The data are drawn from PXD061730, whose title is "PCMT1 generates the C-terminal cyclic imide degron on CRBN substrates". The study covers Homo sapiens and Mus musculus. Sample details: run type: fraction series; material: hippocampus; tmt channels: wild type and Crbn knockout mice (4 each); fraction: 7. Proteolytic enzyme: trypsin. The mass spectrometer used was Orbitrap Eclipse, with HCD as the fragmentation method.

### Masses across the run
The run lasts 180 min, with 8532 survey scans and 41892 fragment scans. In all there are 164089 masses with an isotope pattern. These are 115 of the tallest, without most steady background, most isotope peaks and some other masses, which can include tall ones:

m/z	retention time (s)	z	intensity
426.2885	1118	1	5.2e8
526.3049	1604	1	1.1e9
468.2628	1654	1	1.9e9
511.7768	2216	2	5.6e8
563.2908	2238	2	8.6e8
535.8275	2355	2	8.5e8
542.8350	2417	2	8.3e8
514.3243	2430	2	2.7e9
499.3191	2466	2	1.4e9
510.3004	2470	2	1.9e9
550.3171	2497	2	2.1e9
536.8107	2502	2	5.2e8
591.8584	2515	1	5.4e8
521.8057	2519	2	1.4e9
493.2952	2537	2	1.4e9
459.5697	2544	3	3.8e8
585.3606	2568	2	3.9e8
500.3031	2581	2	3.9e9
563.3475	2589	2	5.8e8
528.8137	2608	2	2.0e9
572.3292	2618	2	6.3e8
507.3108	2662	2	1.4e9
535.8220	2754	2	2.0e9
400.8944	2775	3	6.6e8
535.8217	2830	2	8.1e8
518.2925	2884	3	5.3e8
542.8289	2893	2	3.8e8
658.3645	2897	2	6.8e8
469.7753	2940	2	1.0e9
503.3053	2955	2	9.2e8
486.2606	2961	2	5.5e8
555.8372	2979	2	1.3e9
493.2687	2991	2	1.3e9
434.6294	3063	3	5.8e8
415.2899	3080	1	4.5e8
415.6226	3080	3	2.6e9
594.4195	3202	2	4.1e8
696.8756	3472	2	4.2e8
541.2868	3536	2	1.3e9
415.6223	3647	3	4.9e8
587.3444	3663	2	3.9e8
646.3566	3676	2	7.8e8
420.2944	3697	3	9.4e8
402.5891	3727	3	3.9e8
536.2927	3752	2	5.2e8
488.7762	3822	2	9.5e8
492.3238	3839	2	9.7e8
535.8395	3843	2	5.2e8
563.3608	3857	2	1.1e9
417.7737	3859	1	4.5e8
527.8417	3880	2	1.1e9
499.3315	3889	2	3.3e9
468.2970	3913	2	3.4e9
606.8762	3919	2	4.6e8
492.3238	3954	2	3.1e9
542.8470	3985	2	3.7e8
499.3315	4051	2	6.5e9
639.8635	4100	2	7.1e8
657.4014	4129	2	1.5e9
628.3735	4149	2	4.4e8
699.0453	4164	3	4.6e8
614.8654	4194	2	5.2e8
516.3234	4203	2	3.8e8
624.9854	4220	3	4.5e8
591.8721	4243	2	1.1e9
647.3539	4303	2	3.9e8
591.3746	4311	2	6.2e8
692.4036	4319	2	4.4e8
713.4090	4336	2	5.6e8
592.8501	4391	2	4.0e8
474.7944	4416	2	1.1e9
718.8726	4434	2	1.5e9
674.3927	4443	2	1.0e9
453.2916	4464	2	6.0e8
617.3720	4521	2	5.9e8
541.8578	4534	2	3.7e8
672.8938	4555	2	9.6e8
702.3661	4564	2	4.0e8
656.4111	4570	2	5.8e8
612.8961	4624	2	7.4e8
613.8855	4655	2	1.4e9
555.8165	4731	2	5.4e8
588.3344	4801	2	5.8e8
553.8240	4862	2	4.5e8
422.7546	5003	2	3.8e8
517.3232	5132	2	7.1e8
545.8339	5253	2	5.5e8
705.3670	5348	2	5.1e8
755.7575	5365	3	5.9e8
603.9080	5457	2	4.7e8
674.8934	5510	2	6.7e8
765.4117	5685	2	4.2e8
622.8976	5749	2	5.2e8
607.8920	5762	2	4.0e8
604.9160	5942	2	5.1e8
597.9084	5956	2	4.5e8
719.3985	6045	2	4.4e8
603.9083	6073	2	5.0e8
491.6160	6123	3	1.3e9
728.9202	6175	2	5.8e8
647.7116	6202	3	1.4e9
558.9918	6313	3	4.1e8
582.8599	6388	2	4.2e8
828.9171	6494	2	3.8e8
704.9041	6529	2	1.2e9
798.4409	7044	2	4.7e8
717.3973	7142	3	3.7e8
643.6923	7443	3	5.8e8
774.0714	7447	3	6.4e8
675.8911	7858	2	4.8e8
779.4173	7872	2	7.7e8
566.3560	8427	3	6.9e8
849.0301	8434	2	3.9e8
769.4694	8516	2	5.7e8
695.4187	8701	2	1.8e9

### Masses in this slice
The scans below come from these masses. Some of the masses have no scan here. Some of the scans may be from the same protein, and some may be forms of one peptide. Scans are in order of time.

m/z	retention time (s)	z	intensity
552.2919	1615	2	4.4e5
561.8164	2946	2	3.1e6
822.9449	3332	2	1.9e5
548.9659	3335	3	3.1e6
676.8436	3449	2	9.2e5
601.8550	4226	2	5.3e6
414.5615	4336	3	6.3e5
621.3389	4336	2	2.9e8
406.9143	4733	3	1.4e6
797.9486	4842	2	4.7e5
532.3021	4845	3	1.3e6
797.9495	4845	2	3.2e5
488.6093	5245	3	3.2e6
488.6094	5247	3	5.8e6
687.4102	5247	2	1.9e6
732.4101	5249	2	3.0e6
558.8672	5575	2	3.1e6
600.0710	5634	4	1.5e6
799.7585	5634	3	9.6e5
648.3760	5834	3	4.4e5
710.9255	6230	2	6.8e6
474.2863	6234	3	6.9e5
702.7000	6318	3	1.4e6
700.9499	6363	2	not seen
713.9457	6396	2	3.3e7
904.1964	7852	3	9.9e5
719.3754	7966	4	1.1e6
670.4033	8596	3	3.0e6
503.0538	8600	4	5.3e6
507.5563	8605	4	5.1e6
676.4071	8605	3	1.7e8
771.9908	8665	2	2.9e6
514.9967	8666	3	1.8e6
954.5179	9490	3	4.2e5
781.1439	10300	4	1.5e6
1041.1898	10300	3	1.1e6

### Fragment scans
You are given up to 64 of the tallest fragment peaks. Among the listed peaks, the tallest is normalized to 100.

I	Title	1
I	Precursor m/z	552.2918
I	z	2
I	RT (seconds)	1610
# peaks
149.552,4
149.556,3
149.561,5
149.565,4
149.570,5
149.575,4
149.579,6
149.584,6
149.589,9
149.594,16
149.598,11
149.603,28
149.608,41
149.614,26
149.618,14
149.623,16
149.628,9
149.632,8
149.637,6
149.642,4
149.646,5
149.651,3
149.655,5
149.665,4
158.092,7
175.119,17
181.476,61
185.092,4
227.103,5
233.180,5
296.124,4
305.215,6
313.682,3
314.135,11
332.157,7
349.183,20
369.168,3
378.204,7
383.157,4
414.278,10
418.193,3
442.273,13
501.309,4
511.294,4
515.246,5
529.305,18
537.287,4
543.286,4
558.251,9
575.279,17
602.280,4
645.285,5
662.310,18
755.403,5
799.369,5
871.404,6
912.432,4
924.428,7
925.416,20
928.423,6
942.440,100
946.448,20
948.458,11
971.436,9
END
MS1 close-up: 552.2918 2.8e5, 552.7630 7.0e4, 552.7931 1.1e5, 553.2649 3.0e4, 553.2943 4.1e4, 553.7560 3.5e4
Peptide matches: {"(tmtpro)-HSPESSR": "75%"}
Source protein: Golgi-associated plant pathogenesis-related protein 1 (Glipr2, Q9CYL5), if the peptide is right
Fragment ions:
y3+ 349.183
y6+ 662.310
b2+ 529.305
y1+ 175.119
y5+ 575.279
b1+ 442.273
internal-SPE 314.135
a1+ 414.278
y5-NH3+ 558.251
y1-NH3+ 158.092
b4++ 378.204
y3-NH3+ 332.157
whole tag 305.215
b4+ 755.403
y6-NH3+ 645.285
b2-H2O+ 511.294
internal-SPE-H2O 296.124
a2+ 501.309
parent-H2O++ 543.286

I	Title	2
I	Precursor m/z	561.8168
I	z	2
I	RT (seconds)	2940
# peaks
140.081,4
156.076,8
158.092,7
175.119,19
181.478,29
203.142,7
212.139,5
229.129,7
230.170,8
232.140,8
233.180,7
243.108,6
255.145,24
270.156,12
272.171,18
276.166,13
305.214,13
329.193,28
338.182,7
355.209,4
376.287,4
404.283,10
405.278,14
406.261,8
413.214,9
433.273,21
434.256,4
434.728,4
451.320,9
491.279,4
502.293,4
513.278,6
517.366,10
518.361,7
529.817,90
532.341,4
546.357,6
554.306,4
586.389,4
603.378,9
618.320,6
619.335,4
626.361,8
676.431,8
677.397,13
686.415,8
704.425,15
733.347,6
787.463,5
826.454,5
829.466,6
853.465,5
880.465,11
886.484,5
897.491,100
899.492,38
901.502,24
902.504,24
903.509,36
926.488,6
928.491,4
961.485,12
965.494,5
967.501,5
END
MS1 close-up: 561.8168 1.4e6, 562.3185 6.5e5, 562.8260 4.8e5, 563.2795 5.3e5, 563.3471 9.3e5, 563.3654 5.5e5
Peptide matches: {"(tmtpro)-QLGTM(ox)PR": "98%"}
Source protein: Glial fibrillary acidic protein (Gfap, P03995)
Fragment ions:
parent-CH4SO++ 529.817
y2-NH3+ 255.145
b1+ 433.273
y1+ 175.119
y2+ 272.171
b4+ 704.425
a1+ 405.278
whole tag 305.214
b3+ 603.378
y6-CH4SO+ 626.361
b4-H2O+ 686.415
a4+ 676.431
y1-NH3+ 158.092
a2+ 518.361
b2+ 546.357
y5-CH4SO+ 513.278
b5-CH4SO+ 787.463
y3-CH4SO+ 355.209

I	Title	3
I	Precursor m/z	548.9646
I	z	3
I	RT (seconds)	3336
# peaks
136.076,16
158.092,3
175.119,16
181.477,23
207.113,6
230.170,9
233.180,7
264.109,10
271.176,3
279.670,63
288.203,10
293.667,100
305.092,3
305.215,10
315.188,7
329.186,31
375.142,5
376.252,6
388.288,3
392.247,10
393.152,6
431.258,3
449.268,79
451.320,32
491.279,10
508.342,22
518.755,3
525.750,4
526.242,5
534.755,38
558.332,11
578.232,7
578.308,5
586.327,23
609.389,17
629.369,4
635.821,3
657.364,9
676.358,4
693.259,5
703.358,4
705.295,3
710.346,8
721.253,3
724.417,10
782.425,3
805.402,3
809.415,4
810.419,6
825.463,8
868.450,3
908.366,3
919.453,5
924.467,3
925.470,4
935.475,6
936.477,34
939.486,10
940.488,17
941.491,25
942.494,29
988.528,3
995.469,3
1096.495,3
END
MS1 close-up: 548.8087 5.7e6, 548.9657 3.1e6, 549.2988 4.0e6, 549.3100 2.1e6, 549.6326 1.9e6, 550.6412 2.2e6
Peptide matches: {"(tmtpro)-SGHAYTDTGK(tmtpro)": "99%"}
Source protein: Non-selective voltage-gated ion channel VDAC3 (Vdac3, Q60931)
Fragment ions:
b3++ 293.667
b2+ 449.268
y1+ 451.320
b4++ 329.186
b3+ 586.327
y2+ 508.342
y3+ 609.389
immonium Y 136.076
a3+ 558.332
whole tag 305.215
y4+ 724.417
b1+ 392.247
b4+ 657.364
y5+ 825.463
a4+ 629.369
b2-H2O+ 431.258
y6+ 988.528
b7++ 518.755

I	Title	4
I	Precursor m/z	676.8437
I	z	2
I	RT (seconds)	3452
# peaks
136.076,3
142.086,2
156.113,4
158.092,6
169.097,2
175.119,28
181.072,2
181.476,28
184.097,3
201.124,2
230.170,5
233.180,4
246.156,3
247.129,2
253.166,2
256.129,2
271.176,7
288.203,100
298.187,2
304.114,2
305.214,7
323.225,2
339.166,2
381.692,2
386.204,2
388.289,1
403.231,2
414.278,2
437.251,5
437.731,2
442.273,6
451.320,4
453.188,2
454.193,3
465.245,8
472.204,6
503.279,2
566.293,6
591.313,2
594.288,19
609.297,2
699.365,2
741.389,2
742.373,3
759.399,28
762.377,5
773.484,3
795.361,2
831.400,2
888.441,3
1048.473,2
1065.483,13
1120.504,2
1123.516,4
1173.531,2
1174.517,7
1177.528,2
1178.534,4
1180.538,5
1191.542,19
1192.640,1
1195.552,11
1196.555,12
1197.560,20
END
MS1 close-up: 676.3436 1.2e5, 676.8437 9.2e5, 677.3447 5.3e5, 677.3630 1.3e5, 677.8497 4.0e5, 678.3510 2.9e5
Peptide matches: {"(tmtpro)-C(cam)EPASTDLR": "99%"}
Source protein: SH3-containing GRB2-like protein 3-interacting protein 1 (Sgip1, Q8VD37)
Fragment ions:
y2+ 288.203
y1+ 175.119
y7+ 759.399
b2+ 594.288
b7+ 1065.483
b1+ 465.245
y2-NH3+ 271.176
whole tag 305.214
internal-PASTD 472.204
a2+ 566.293
y1-NH3+ 158.092
b4+ 762.377
a1+ 437.251
y8+ 888.441
y7-NH3+ 742.373
y7-H2O+ 741.389
y3-NH3+ 386.204
internal-STD 304.114
y3+ 403.231
internal-PA 169.097
internal-PAS 256.129
y5+ 591.313
b5-H2O+ 831.400

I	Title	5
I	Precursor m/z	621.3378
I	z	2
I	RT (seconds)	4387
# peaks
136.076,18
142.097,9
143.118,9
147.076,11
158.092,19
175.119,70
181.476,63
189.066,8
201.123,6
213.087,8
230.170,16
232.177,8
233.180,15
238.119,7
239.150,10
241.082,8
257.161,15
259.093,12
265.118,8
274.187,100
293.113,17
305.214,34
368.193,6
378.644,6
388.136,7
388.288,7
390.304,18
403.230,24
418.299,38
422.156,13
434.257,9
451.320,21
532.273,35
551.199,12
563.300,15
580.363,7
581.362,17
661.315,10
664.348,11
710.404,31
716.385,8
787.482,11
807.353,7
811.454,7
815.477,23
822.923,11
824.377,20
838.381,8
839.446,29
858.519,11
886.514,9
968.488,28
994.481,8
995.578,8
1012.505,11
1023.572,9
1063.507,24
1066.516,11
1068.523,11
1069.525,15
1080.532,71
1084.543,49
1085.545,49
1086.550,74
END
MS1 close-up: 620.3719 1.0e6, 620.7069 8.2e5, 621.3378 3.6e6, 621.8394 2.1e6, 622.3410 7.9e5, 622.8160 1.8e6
Peptide matches: {"(tmtpro)-IYEEEVR": "99%"}
Source protein: Glial fibrillary acidic protein (Gfap, P03995)
Fragment ions:
y2+ 274.187
y1+ 175.119
b1+ 418.299
y4+ 532.273
whole tag 305.214
b3+ 710.404
b4+ 839.446
b5+ 968.488
y3+ 403.230
y6+ 824.377
y1-NH3+ 158.092
a1+ 390.304
immonium Y 136.076
b2+ 581.362
y2-NH3+ 257.161
internal-YEE 422.156
internal-YEEE 551.199
y5+ 661.315
internal-EEE 388.136
y6-NH3+ 807.353
a4+ 811.454

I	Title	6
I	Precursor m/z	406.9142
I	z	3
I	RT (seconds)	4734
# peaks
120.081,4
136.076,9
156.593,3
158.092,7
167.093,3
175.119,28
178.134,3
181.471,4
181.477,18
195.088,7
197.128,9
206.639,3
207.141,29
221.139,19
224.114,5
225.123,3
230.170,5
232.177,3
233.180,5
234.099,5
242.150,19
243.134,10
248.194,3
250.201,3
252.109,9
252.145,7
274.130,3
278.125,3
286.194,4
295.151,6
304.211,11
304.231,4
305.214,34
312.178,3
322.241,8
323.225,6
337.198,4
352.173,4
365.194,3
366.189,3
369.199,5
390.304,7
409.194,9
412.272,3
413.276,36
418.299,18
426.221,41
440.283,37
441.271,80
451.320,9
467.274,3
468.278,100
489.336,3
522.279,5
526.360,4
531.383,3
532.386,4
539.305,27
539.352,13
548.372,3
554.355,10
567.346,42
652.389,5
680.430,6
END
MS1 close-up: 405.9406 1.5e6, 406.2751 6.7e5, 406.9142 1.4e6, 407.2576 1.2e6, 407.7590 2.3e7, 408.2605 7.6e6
Peptide matches: {"(tmtpro)-YVILGGHR": "99%"}
Source protein: N-acetylated-alpha-linked acidic dipeptidase 2 (Naalad2, Q9CZR2) (or a close relative)
Fragment ions:
b1+ 468.278
b2+ 567.346
y4+ 426.221
a1+ 440.283
whole tag 305.214
y1+ 175.119
y5+ 539.305
a2+ 539.352
immonium Y 136.076
y4-NH3+ 409.194
internal-GGH 252.109
y1-NH3+ 158.092
internal-GH 195.088
y2-NH3+ 295.151
b3+ 680.430
y5-NH3+ 522.279
y6+ 652.389
y3+ 369.199
y3-NH3+ 352.173
internal-GH-CO 167.093
y2++ 156.593
y2+ 312.178
internal-LGGH 365.194

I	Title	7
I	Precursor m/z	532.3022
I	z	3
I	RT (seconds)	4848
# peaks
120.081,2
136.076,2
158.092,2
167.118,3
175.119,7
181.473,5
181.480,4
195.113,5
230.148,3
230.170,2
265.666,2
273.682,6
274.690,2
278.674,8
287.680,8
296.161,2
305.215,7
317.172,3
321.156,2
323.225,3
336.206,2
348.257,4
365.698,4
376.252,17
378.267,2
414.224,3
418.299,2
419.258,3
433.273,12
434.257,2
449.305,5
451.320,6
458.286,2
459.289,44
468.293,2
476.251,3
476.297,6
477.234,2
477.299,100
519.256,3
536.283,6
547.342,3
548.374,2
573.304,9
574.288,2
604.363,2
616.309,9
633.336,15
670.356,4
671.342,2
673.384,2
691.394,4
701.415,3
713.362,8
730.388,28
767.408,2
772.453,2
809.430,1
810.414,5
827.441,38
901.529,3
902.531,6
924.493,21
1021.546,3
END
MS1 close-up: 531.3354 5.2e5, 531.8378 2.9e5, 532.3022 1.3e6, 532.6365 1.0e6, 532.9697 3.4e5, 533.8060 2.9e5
Peptide matches: {"(tmtpro)-ATPPPPPPPTYR": "99%"}
Source protein: SH3-containing GRB2-like protein 3-interacting protein 1 (Sgip1, Q8VD37)
Fragment ions:
b2+ 477.299
b2-H2O+ 459.289
y7+ 827.441
y6+ 730.388
y8+ 924.493
b1+ 376.252
y5+ 633.336
y5-NH3+ 616.309
y6-NH3+ 713.362
y1+ 175.119
whole tag 305.215
y4+ 536.283
y7-NH3+ 810.414
internal-PP 195.113
a2+ 449.305
y6++ 365.698
a1+ 348.257
y4-NH3+ 519.256
y9+ 1021.546
y7++ 414.224
y5++ 317.172
internal-PP-CO 167.118
y2-NH3+ 321.156
internal-TPP 296.161
immonium Y 136.076
y1-NH3+ 158.092
y7-H2O+ 809.430

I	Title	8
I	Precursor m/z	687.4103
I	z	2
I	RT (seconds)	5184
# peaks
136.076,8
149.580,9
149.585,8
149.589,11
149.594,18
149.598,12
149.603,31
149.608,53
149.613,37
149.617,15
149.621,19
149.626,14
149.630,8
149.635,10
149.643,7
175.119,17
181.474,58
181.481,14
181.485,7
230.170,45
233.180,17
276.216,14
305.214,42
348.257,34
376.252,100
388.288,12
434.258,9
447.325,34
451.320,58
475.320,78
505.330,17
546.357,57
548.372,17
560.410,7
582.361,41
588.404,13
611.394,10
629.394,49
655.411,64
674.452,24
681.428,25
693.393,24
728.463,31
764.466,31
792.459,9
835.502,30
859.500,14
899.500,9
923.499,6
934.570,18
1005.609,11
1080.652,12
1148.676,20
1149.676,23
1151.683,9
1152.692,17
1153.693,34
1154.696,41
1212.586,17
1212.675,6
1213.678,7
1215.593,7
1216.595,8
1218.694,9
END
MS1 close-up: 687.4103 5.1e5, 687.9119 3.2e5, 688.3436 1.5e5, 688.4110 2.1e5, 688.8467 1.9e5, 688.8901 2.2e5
Peptide matches: {"(tmtpro)-AVAM(ox)VMK(tmtpro)": "99%"}
Source protein: PEX5-related protein (Pex5l, F8SLQ1)
Fragment ions:
b1+ 376.252
b2+ 475.320
parent-CH4SO++ 655.411
y1+ 451.320
b3+ 546.357
b4-CH4SO+ 629.394
whole tag 305.214
y2+ 582.361
a1+ 348.257
a2+ 447.325
a5+ 764.466
b5-CH4SO+ 728.463
y5-CH4SO+ 835.502
y3+ 681.428
b4+ 693.393
y6-CH4SO+ 934.570
b6-CH4SO+ 859.500
b5+ 792.459
y5+ 899.500
b6+ 923.499

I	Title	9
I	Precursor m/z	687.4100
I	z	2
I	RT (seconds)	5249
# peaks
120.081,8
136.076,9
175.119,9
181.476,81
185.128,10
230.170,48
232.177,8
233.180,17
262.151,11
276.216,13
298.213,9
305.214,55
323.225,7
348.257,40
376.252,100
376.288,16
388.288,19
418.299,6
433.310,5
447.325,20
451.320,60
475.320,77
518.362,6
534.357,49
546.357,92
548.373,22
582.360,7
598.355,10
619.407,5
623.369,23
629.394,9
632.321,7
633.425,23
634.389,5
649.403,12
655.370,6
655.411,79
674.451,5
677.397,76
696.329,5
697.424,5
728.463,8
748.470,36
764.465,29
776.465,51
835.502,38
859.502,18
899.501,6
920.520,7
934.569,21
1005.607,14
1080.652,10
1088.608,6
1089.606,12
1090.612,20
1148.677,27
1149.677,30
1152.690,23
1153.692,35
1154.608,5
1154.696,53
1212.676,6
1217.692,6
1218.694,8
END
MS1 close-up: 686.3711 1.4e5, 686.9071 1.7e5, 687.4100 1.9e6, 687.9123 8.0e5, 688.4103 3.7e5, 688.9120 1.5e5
Same precursor as scan 8. A modification may sit on another residue here, which would move the fragments between the two sites. Recurring here: that scan's b1+, b2+, b3+, y1+ and y5+.
Peptide matches: {"(tmtpro)-AVAMVM(ox)K(tmtpro)": "99%"}
Source protein: PEX5-related protein (Pex5l, F8SLQ1)
Fragment ions:
b1+ 376.252
b3+ 546.357
parent-CH4SO++ 655.411
b2+ 475.320
b4+ 677.397
y1+ 451.320
whole tag 305.214
b5+ 776.465
y2-CH4SO+ 534.357
a1+ 348.257
y5-CH4SO+ 835.502
a5+ 748.470
y4-CH4SO+ 764.465
y3-CH4SO+ 633.425
y6-CH4SO+ 934.569
a2+ 447.325
b6-CH4SO+ 859.502
a4+ 649.403
y2+ 598.355
a3+ 518.362
y5+ 899.501
y3+ 697.424
y1-H2O+ 433.310

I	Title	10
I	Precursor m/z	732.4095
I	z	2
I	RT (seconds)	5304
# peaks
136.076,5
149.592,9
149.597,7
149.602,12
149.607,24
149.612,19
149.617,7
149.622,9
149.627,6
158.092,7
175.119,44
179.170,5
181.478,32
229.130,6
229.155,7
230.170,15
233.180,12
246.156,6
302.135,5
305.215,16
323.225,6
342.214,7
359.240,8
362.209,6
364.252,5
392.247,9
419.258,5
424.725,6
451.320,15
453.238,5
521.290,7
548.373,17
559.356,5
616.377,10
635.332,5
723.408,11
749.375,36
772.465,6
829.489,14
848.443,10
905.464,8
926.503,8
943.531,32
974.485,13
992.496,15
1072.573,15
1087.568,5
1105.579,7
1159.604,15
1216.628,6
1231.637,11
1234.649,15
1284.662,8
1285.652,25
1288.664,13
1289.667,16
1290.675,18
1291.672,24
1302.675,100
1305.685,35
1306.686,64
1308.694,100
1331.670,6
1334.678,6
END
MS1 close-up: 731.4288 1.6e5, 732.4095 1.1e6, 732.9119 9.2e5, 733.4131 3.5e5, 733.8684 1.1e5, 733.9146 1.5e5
Peptide matches: {"(tmtpro)-SENGGVGSLLAR": "99%"}
Source protein: SH3-containing GRB2-like protein 3-interacting protein 1 (Sgip1, Q8VD37)
Fragment ions:
y1+ 175.119
b5+ 749.375
y10+ 943.531
whole tag 305.215
b8+ 992.496
y11+ 1072.573
y9+ 829.489
b8-H2O+ 974.485
parent-H2O++ 723.408
b6+ 848.443
y6+ 616.377
b1+ 392.247
b7+ 905.464
y10-NH3+ 926.503
y3+ 359.240
b2+ 521.290
y1-NH3+ 158.092
y3-NH3+ 342.214
b9+ 1105.579
y2-NH3+ 229.130
y2+ 246.156
y8+ 772.465
a1+ 364.252
b3+ 635.332
y5+ 559.356
b9-H2O+ 1087.568

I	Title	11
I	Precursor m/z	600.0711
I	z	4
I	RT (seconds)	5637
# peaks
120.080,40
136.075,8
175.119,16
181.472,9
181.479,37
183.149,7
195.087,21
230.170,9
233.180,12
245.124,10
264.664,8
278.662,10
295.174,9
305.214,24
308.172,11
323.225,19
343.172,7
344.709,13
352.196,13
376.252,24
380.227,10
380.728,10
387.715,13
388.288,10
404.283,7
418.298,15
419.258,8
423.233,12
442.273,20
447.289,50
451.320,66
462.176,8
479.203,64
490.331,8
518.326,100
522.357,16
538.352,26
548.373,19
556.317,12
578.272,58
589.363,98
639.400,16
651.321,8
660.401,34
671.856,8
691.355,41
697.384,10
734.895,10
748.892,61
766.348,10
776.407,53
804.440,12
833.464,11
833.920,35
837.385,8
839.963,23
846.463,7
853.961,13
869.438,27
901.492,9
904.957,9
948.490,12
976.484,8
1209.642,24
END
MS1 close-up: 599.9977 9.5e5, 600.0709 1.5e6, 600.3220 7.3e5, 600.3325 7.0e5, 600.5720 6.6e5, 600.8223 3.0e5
Peptide matches: {"(tmtpro)-AAAAAADGERPGPGPLLVGC(cam)SR": "99%"}
Source protein: FMR1 autosomal homolog 2 (Fxr2, A0A991EKZ2)
Fragment ions:
b3+ 518.326
b4+ 589.363
y4+ 479.203
b14++ 748.892
y5+ 578.272
y15++ 776.407
b2+ 447.289
y6+ 691.355
y16++ 833.920
b5+ 660.401
y17++ 869.438
b1+ 376.252
y12+ 1209.642
whole tag 305.214
y1+ 175.119
b16++ 853.961
y7+ 804.440
y2-NH3+ 245.124
y8+ 901.492
y18++ 904.957
b12++ 671.856
y4-NH3+ 462.176
a3+ 490.331
internal-GER 343.172
b7+ 846.463

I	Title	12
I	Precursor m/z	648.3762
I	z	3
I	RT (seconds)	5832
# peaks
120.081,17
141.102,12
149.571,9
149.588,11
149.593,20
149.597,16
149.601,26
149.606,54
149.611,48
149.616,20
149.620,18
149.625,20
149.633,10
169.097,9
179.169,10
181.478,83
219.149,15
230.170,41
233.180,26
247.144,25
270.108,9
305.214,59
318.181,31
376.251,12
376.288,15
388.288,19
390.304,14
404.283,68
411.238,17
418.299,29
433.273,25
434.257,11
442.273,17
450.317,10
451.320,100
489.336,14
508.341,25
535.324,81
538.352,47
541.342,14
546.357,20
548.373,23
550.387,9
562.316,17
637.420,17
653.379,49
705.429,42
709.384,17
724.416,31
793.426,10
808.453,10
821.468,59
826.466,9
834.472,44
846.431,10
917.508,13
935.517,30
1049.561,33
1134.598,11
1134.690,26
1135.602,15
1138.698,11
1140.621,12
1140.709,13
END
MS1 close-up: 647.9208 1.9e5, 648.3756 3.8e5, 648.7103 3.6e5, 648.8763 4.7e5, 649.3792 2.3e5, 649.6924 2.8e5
Peptide matches: unknown

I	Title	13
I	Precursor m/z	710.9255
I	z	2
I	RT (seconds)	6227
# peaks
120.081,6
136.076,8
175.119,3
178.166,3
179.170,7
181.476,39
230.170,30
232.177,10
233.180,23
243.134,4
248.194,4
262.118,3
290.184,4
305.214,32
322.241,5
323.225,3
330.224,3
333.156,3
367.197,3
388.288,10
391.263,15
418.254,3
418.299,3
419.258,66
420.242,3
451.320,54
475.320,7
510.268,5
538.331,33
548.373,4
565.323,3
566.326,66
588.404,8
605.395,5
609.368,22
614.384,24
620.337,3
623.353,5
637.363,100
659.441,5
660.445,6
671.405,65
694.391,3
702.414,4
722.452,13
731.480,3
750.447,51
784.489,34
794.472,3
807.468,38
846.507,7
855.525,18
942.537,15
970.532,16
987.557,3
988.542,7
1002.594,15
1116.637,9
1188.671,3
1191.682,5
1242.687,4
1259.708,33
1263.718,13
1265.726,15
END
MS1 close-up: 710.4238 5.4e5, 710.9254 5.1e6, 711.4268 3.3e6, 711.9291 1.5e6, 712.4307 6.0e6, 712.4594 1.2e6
Peptide matches: {"(tmtpro)-NFALGYK(tmtpro)": "99%"}
Source protein: Non-selective voltage-gated ion channel VDAC3 (Vdac3, Q60931)
Fragment ions:
b3+ 637.363
b1+ 419.258
b2+ 566.326
y3+ 671.405
y1+ 451.320
b4+ 750.447
b5+ 807.468
y4+ 784.489
a2+ 538.331
whole tag 305.214
y2+ 614.384
a3+ 609.368
y5+ 855.525
b6+ 970.532
y6+ 1002.594
a6+ 942.537
a1+ 391.263
a4+ 722.452
immonium Y 136.076
immonium F 120.081
parent-NH3++ 702.414
b3-NH3+ 620.337

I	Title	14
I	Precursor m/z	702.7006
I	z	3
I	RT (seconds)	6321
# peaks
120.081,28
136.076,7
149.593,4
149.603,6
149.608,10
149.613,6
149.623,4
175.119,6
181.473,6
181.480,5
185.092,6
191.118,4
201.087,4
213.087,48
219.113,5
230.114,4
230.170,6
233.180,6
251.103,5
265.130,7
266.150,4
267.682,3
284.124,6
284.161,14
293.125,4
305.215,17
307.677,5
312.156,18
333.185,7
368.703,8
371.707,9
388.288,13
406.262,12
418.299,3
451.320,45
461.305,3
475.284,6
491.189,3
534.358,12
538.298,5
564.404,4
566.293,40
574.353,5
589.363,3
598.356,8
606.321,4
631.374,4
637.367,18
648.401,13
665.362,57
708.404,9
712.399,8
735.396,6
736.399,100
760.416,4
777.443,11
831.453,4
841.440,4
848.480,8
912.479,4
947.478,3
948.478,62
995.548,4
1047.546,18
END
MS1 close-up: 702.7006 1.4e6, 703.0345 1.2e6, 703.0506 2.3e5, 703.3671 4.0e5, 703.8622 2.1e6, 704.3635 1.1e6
Peptide matches: {"(tmtpro)-TC(cam)VAPDVFAENM(ox)K(tmtpro)": "99%"}
Source protein: Hydroxymethylglutaryl-CoA synthase, cytoplasmic (Hmgcs1, Q8JZK9)
Fragment ions:
b4+ 736.399
b6+ 948.478
b3+ 665.362
internal-PD 213.087
y1+ 451.320
b2+ 566.293
immonium F 120.081
a3+ 637.367
internal-PDV 312.156
b7+ 1047.546
whole tag 305.215
y3-CH4SO+ 648.401
y2-CH4SO+ 534.358
b1+ 406.262
y4-CH4SO+ 777.443
a4+ 708.404
y2+ 598.356
y3+ 712.399
y5-CH4SO+ 848.480
internal-APD 284.124
internal-PD-CO 185.092
internal-FA 219.113
a2+ 538.298
internal-FA-CO 191.118
y4+ 841.440
y5+ 912.479
y6-CH4SO+ 995.548
internal-AE 201.087

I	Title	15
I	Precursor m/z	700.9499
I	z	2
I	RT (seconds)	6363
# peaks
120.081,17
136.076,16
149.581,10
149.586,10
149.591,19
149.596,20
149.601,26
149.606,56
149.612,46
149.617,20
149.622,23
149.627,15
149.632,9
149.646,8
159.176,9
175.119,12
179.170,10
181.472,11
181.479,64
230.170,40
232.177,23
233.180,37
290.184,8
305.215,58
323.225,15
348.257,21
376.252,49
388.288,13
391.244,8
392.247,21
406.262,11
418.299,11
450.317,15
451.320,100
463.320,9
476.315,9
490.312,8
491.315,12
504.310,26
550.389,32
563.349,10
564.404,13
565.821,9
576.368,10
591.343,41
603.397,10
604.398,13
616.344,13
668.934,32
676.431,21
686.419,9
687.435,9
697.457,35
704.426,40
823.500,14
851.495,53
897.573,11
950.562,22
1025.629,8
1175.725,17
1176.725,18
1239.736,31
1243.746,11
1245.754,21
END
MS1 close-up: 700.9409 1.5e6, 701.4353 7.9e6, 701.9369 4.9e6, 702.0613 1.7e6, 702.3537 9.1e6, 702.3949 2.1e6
Peptide matches: {"(tmtpro)-AQLPHVK(tmtpro)": "95%"}
Source protein: F-box/LRR-repeat protein 2 (Fbxl2, Q8BH16)
Fragment ions:
y1+ 451.320
b5+ 851.495
b1+ 376.252
y2+ 550.389
b2+ 504.310
b6+ 950.562
a1+ 348.257
a5+ 823.500
y5+ 897.573
y3+ 687.435
a2+ 476.315
y6+ 1025.629

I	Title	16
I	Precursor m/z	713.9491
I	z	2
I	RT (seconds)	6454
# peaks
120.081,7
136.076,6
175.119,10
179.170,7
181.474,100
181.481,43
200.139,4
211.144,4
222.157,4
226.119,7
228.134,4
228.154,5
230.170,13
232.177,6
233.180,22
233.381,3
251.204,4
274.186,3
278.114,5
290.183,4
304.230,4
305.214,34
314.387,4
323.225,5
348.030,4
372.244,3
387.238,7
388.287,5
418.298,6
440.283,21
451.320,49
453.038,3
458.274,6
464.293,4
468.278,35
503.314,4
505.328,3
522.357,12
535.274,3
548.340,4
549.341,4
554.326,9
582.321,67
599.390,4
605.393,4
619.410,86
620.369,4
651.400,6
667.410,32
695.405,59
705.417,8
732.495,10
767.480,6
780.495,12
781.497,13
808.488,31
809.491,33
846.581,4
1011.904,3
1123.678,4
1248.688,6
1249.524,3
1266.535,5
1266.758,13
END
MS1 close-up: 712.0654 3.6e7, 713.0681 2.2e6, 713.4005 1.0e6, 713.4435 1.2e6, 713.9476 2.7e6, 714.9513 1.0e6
Peptide matches: {"(tmtpro)-YNLLPAK(tmtpro)": "95%"}
Source protein: 2-hydroxyacylsphingosine 1-beta-galactosyltransferase (Ugt8, Q64676)
Fragment ions:
y3+ 619.410
b2+ 582.321
b3+ 695.405
y1+ 451.320
b1+ 468.278
whole tag 305.214
a3+ 667.410
b4+ 808.488
a1+ 440.283
a4+ 780.495
y2+ 522.357
y4+ 732.495
a2+ 554.326
immonium Y 136.076
internal-NL-CO 200.139
internal-NL 228.134
internal-LP 211.144
y2-NH3+ 505.328

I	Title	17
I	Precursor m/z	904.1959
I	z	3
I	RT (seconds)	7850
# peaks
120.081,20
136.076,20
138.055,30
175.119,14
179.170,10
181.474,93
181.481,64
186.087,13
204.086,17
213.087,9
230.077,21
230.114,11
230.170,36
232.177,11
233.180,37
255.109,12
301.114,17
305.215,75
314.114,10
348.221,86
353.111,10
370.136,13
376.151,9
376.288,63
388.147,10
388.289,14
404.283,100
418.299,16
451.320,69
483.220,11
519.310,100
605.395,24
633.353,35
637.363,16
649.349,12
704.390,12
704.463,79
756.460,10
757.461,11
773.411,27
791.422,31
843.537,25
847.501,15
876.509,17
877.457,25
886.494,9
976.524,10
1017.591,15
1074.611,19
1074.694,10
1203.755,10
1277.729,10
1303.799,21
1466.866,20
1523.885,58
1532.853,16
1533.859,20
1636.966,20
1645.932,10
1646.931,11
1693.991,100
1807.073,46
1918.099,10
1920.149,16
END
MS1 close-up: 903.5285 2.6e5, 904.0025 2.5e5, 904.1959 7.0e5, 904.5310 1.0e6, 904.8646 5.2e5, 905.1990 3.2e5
Peptide matches: {"(tmtpro)-VN(deam)NASLIGLGYTQTLRPGVK(tmtpro)": "98%"}
Source protein: Non-selective voltage-gated ion channel VDAC3 (Vdac3, Q60931)
Fragment ions:
b2+ 519.310
b1+ 404.283
y13+ 1693.991
y4+ 704.463
whole tag 305.215
y1+ 451.320
a1+ 376.288
y11+ 1523.885
y14+ 1807.073
b3+ 633.353
b5+ 791.422
b5-H2O+ 773.411
y5-NH3+ 843.537
y9+ 1303.799
internal-N(deam)N 230.077
immonium Y 136.076
y12+ 1636.966
y10+ 1466.866
b8+ 1074.611
internal-N(deam)NA 301.114
y15+ 1920.149
y13++ 847.501
b7+ 1017.591
internal-NA 186.087
b4+ 704.390
internal-TQ 230.114
y7+ 1074.694
internal-N(deam)NAS 388.147
b6-H2O+ 886.494

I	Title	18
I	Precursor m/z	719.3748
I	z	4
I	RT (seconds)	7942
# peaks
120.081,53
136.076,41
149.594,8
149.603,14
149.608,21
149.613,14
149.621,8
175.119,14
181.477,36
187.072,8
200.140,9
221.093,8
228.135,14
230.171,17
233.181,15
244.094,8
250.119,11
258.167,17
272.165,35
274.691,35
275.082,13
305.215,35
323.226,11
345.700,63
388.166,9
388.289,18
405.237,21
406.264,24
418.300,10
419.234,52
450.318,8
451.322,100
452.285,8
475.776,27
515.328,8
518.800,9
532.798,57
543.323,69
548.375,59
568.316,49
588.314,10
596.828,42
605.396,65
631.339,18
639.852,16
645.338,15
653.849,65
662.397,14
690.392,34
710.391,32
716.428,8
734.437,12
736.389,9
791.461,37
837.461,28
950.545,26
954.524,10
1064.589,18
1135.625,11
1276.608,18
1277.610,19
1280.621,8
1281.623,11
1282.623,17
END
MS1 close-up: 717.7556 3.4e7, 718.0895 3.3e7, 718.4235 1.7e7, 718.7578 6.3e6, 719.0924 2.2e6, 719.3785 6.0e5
Peptide matches: {"(tmtpro)-THFFLNAGNLC(cam)NLNYGEGPK(tmtpro)": "99%"}
Source protein: Sorting and assembly machinery component 50 homolog (Samm50, Q8BGH2)
Fragment ions:
y1+ 451.322
b2+ 543.323
y3+ 605.396
b9++ 653.849
b3++ 345.700
y2+ 548.375
b6++ 532.798
immonium F 120.081
b4++ 419.234
b7++ 568.316
b8++ 596.828
immonium Y 136.076
y5+ 791.461
whole tag 305.215
y2++ 274.691
b2++ 272.165
b3+ 690.392
b10++ 710.391
b4+ 837.461
b5++ 475.776
b5+ 950.545
b1+ 406.264
b6+ 1064.589
b9-NH3++ 645.338
a3+ 662.397
internal-LN 228.135
internal-C(cam)N 275.082
y4+ 734.437
b7+ 1135.625
b8-NH3++ 588.314
y6+ 954.524
internal-LN-CO 200.140
internal-NLC(cam) 388.166
internal-GE 187.072
internal-YG 221.093
internal-GEG 244.094
a2+ 515.328
y4-H2O+ 716.428

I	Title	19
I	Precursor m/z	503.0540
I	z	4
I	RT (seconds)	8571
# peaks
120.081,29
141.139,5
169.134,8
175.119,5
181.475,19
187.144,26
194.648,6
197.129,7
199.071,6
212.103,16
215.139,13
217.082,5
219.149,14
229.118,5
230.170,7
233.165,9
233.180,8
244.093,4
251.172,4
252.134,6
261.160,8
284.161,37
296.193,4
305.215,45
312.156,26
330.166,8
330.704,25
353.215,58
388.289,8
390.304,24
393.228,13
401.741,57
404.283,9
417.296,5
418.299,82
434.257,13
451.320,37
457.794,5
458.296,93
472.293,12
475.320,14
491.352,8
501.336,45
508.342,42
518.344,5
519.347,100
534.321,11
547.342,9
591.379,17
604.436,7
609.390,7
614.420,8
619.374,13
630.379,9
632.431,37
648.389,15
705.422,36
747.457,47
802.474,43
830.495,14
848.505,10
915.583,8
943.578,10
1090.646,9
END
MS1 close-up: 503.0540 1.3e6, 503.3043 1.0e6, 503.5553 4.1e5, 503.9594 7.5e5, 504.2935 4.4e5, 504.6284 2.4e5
Peptide matches: {"(tmtpro)-LTLDTIFVPNT(-h2o)GK(tmtpro)": "90%"}
Source protein: Non-selective voltage-gated ion channel VDAC3 (Vdac3, Q60931)
Fragment ions:
b2+ 519.347
b1+ 418.299
y4++ 353.215
y5++ 401.741
b4+ 747.457
whole tag 305.215
b2-H2O+ 501.336
y5+ 802.474
y2+ 508.342
y1+ 451.320
b3+ 632.431
y4+ 705.422
immonium F 120.081
internal-TL-CO 187.144
internal-TLD-H2O 312.156
a1+ 390.304
y3+ 591.379
internal-PN 212.103
b5-H2O+ 830.495
internal-TL 215.139
y5-NH3++ 393.228
b6-H2O+ 943.578
b5+ 848.505
b7-H2O+ 1090.646
internal-IF-CO 233.165
b3-H2O+ 614.420
internal-IF 261.160
a2+ 491.352
internal-TLD 330.166
internal-VP-CO 169.134
internal-VP 197.129
a3+ 604.436
internal-DT-H2O 199.071
internal-LD 229.118
internal-DT 217.082
y3++ 296.193

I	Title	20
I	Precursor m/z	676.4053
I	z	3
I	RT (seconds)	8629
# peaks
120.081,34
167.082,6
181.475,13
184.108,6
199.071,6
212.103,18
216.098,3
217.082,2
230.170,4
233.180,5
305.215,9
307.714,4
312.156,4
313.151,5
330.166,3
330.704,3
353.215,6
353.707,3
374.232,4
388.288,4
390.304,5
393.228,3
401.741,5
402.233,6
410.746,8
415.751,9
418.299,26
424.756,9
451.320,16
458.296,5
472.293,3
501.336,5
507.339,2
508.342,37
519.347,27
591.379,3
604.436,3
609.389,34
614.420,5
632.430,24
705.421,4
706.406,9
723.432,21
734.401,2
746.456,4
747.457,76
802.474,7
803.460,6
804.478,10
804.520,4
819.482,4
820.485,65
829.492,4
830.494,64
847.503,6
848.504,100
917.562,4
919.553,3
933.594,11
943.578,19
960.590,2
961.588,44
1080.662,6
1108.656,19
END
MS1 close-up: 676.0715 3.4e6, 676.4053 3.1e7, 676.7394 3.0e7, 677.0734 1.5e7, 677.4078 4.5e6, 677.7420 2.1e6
Against scan 19, the neutral mass is about 18.01 Da heavier. Recurring here: scan 19's b1+, b2+, b3+, b4+, b5+, y1+ and y2+. Shifted by that mass, divided by the ion's charge: that scan's y3+ to 609.389, y4+ to 723.432, y5+ to 820.485, y5++ to 410.746.
Peptide matches: {"(tmtpro)-LTLDTIFVPNTGK(tmtpro)": "99%"}
Source protein: Non-selective voltage-gated ion channel VDAC3 (Vdac3, Q60931)
Fragment ions:
b5+ 848.504
b4+ 747.457
y5+ 820.485
b5-H2O+ 830.494
b6+ 961.588
y2+ 508.342
y3+ 609.389
immonium F 120.081
b2+ 519.347
b1+ 418.299
b3+ 632.430
y4+ 723.432
b6-H2O+ 943.578
b7+ 1108.656
internal-PN 212.103
y1+ 451.320
a6+ 933.594
whole tag 305.215
y4-NH3+ 706.406
y5++ 410.746
y5-H2O+ 802.474
y4-H2O++ 353.215
y5-NH3++ 402.233
y5-NH3+ 803.460
internal-DT-H2O 199.071
a7+ 1080.662
internal-PN-CO 184.108
a1+ 390.304
y5-H2O++ 401.741
b3-H2O+ 614.420
b2-H2O+ 501.336
internal-PNT 313.151
internal-TLD-H2O 312.156
y4-H2O+ 705.421
internal-TLD 330.166
y3-H2O+ 591.379
y4-NH3++ 353.707
a3+ 604.436
internal-NT 216.098
y6+ 919.553
internal-DT 217.082

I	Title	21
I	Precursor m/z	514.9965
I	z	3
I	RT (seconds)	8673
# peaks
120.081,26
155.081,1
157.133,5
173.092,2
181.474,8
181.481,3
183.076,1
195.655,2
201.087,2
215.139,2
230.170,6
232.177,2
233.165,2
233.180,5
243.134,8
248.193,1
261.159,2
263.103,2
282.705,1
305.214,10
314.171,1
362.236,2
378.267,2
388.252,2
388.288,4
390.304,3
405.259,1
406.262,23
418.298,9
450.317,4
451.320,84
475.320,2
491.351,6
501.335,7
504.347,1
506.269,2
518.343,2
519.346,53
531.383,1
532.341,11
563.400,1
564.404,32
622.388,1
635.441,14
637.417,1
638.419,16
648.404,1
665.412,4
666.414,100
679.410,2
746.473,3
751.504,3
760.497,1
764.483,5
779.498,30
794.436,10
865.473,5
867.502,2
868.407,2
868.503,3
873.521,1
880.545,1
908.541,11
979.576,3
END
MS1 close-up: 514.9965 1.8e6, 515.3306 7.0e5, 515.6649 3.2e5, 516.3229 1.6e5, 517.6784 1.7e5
Peptide matches: {"(tmtpro)-TLFLEALK(tmtpro)": "99%"}
Source protein: Protein diaphanous homolog 2 (Diaph2, O70566)
Fragment ions:
b3+ 666.414
y1+ 451.320
b2+ 519.346
y2+ 564.404
b4+ 779.498
immonium F 120.081
b1+ 406.262
a3+ 638.419
y3+ 635.441
b5+ 908.541
whole tag 305.214
internal-LE 243.134
b2-H2O+ 501.335
a2+ 491.351
y4+ 764.483
b6+ 979.576
a4+ 751.504
y4-H2O+ 746.473
internal-LE-CO 215.139
internal-EA-CO 173.092
a1+ 378.267
internal-EA 201.087
internal-LF-CO 233.165
internal-LF 261.159
a5+ 880.545
y2++ 282.705
b3-H2O+ 648.404
internal-LEA 314.171
internal-EA-H2O 183.076

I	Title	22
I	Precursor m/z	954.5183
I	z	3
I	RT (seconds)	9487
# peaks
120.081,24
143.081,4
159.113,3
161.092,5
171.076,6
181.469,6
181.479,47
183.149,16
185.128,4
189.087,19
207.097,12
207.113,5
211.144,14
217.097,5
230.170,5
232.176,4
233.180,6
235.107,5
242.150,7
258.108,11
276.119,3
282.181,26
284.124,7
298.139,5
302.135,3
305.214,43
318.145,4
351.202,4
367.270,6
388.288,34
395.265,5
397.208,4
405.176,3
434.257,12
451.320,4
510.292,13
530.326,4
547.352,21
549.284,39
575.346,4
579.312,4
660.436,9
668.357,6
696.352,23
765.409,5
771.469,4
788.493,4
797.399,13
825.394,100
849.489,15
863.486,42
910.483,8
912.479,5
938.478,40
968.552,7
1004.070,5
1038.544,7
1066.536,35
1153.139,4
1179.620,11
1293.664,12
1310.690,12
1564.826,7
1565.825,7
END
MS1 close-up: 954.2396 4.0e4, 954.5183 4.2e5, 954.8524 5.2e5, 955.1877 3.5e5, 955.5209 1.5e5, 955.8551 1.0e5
Peptide matches: {"(tmtpro)-EDFELQLNK(tmtpro)PLALDSVFSTS": "99%"}
Source protein: Sorting and assembly machinery component 50 homolog (Samm50, Q8BGH2)
Fragment ions:
b4+ 825.394
whole tag 305.214
b9++ 863.486
b5+ 938.478
b2+ 549.284
b6+ 1066.536
internal-PLA 282.181
immonium F 120.081
b3+ 696.352
internal-NK(tmtpro) 547.352
y2-H2O+ 189.087
internal-PL-CO 183.149
internal-PL 211.144
internal-PLALD 510.292
a4+ 797.399
y2+ 207.097
b8+ 1293.664
b1+ 434.257
b7+ 1179.620
internal-LNK(tmtpro) 660.436
a5+ 910.483
a6+ 1038.544
internal-LQ 242.150
internal-DSV-H2O 284.124
b11++ 968.552
a3+ 668.357
internal-PLAL 395.265
b12++ 1004.070
internal-FS 235.107
internal-FS-H2O 217.097
internal-FS-CO 207.113
internal-LA 185.128
b15-NH3++ 1153.139
internal-QLNK(tmtpro) 788.493
y3-H2O+ 276.119
internal-DSV 302.135

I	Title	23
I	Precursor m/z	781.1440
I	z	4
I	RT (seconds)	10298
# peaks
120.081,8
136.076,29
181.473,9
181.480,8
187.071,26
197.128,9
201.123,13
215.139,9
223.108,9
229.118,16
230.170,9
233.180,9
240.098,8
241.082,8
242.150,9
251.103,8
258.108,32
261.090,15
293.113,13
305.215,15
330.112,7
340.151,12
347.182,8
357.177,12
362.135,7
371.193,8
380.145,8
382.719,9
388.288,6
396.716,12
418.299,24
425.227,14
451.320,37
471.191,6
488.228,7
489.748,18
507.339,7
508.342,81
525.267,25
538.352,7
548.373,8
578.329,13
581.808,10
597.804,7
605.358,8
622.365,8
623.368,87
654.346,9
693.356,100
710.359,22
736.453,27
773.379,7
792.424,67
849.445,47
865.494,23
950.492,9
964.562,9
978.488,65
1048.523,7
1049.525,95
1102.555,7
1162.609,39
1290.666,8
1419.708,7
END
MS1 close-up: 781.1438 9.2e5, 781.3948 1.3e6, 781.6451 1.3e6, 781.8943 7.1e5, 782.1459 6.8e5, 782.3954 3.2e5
Peptide matches: {"(tmtpro)-LC(cam)DVGEAIQEVMESYEVEIDGK(tmtpro)": "99%"}
Source protein: Methionine aminopeptidase 2 (Metap2, O08663)
Fragment ions:
b3+ 693.356
b7+ 1049.525
y3+ 623.368
y2+ 508.342
b4+ 792.424
b6+ 978.488
b5+ 849.445
b8+ 1162.609
y1+ 451.320
internal-QE 258.108
immonium Y 136.076
y4+ 736.453
internal-GE 187.071
b1+ 418.299
y5+ 865.494
internal-EV 229.118
internal-ME 261.090
whole tag 305.215
b2+ 578.329
internal-EV-CO 201.123
internal-YE 293.113
internal-QEV 357.177
a6+ 950.492
y6+ 964.562
internal-SY-CO 223.108
internal-IQ 242.150
internal-IQE 371.193
y3-H2O+ 605.358
internal-SY 251.103
internal-ESY 380.145
internal-QE-H2O 240.098
b9+ 1290.666
internal-ESY-H2O 362.135
b10+ 1419.708

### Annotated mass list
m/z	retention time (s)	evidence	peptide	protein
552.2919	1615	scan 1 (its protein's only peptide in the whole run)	(tmtpro)-HSPESSR (uncertain)	Glipr2, if the peptide is right (rests on one peptide)
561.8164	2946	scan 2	(tmtpro)-QLGTM(ox)PR	Gfap
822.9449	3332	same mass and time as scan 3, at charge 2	(tmtpro)-SGHAYTDTGK(tmtpro)	Vdac3
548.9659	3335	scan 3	(tmtpro)-SGHAYTDTGK(tmtpro)	Vdac3
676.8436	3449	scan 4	(tmtpro)-C(cam)EPASTDLR	Sgip1
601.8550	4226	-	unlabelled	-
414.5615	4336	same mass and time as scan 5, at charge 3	(tmtpro)-IYEEEVR	Gfap
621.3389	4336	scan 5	(tmtpro)-IYEEEVR	Gfap
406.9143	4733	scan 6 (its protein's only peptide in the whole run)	(tmtpro)-YVILGGHR	Naalad2 (or a close relative) (rests on one peptide)
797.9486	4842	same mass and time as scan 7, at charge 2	(tmtpro)-ATPPPPPPPTYR	Sgip1
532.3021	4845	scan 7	(tmtpro)-ATPPPPPPPTYR	Sgip1
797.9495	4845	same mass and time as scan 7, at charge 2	(tmtpro)-ATPPPPPPPTYR	Sgip1
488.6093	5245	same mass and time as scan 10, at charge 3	(tmtpro)-SENGGVGSLLAR	Sgip1
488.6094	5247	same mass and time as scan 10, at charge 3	(tmtpro)-SENGGVGSLLAR	Sgip1
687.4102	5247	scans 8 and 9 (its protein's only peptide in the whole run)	(tmtpro)-AVAM(ox)VMK(tmtpro)	Pex5l (rests on one peptide)
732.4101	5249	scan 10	(tmtpro)-SENGGVGSLLAR	Sgip1
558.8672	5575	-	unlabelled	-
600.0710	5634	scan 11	(tmtpro)-AAAAAADGERPGPGPLLVGC(cam)SR	Fxr2
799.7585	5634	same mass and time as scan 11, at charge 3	(tmtpro)-AAAAAADGERPGPGPLLVGC(cam)SR	Fxr2
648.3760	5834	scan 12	unlabelled	-
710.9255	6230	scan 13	(tmtpro)-NFALGYK(tmtpro)	Vdac3
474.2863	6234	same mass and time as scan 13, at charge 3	(tmtpro)-NFALGYK(tmtpro)	Vdac3
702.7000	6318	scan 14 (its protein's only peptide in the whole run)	(tmtpro)-TC(cam)VAPDVFAENM(ox)K(tmtpro)	Hmgcs1 (rests on one peptide)
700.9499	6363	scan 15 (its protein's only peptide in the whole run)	(tmtpro)-AQLPHVK(tmtpro)	Fbxl2 (rests on one peptide)
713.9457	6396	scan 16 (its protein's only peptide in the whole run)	(tmtpro)-YNLLPAK(tmtpro)	Ugt8 (rests on one peptide)
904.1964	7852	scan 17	(tmtpro)-VN(deam)NASLIGLGYTQTLRPGVK(tmtpro)	Vdac3
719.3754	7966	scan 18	(tmtpro)-THFFLNAGNLC(cam)NLNYGEGPK(tmtpro)	Samm50
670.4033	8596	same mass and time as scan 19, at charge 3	(tmtpro)-LTLDTIFVPNT(-h2o)GK(tmtpro)	Vdac3
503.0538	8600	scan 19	(tmtpro)-LTLDTIFVPNT(-h2o)GK(tmtpro)	Vdac3
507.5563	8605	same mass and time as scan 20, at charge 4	(tmtpro)-LTLDTIFVPNTGK(tmtpro)	Vdac3
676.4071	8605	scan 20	(tmtpro)-LTLDTIFVPNTGK(tmtpro)	Vdac3
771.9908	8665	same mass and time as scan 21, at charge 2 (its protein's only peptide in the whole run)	(tmtpro)-TLFLEALK(tmtpro)	Diaph2 (rests on one peptide)
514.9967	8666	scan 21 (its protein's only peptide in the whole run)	(tmtpro)-TLFLEALK(tmtpro)	Diaph2 (rests on one peptide)
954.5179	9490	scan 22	(tmtpro)-EDFELQLNK(tmtpro)PLALDSVFSTS	Samm50
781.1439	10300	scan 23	(tmtpro)-LC(cam)DVGEAIQEVMESYEVEIDGK(tmtpro)	Metap2
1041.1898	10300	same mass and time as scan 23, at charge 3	(tmtpro)-LC(cam)DVGEAIQEVMESYEVEIDGK(tmtpro)	Metap2

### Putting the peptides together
- Scans 2 and 5: 2 peptides of Glial fibrillary acidic protein (Gfap, P03995). These scans cover residues 27-33 and 200-206 of its 430 residues.
- Scans 3, 13, 17, 19 and 20: 4 peptides of Non-selective voltage-gated ion channel VDAC3 (Vdac3, Q60931). These scans cover residues 44-53, 97-109, 168-174 and 237-256 of its 283 residues.
- Scans 4, 7 and 10: 3 peptides of SH3-containing GRB2-like protein 3-interacting protein 1 (Sgip1, Q8VD37). These scans cover residues 408-419, 674-682 and 741-752 of its 806 residues.
- Scans 18 and 22: 2 peptides of Sorting and assembly machinery component 50 homolog (Samm50, Q8BGH2). These scans cover residues 298-317 and 393-412 of its 469 residues.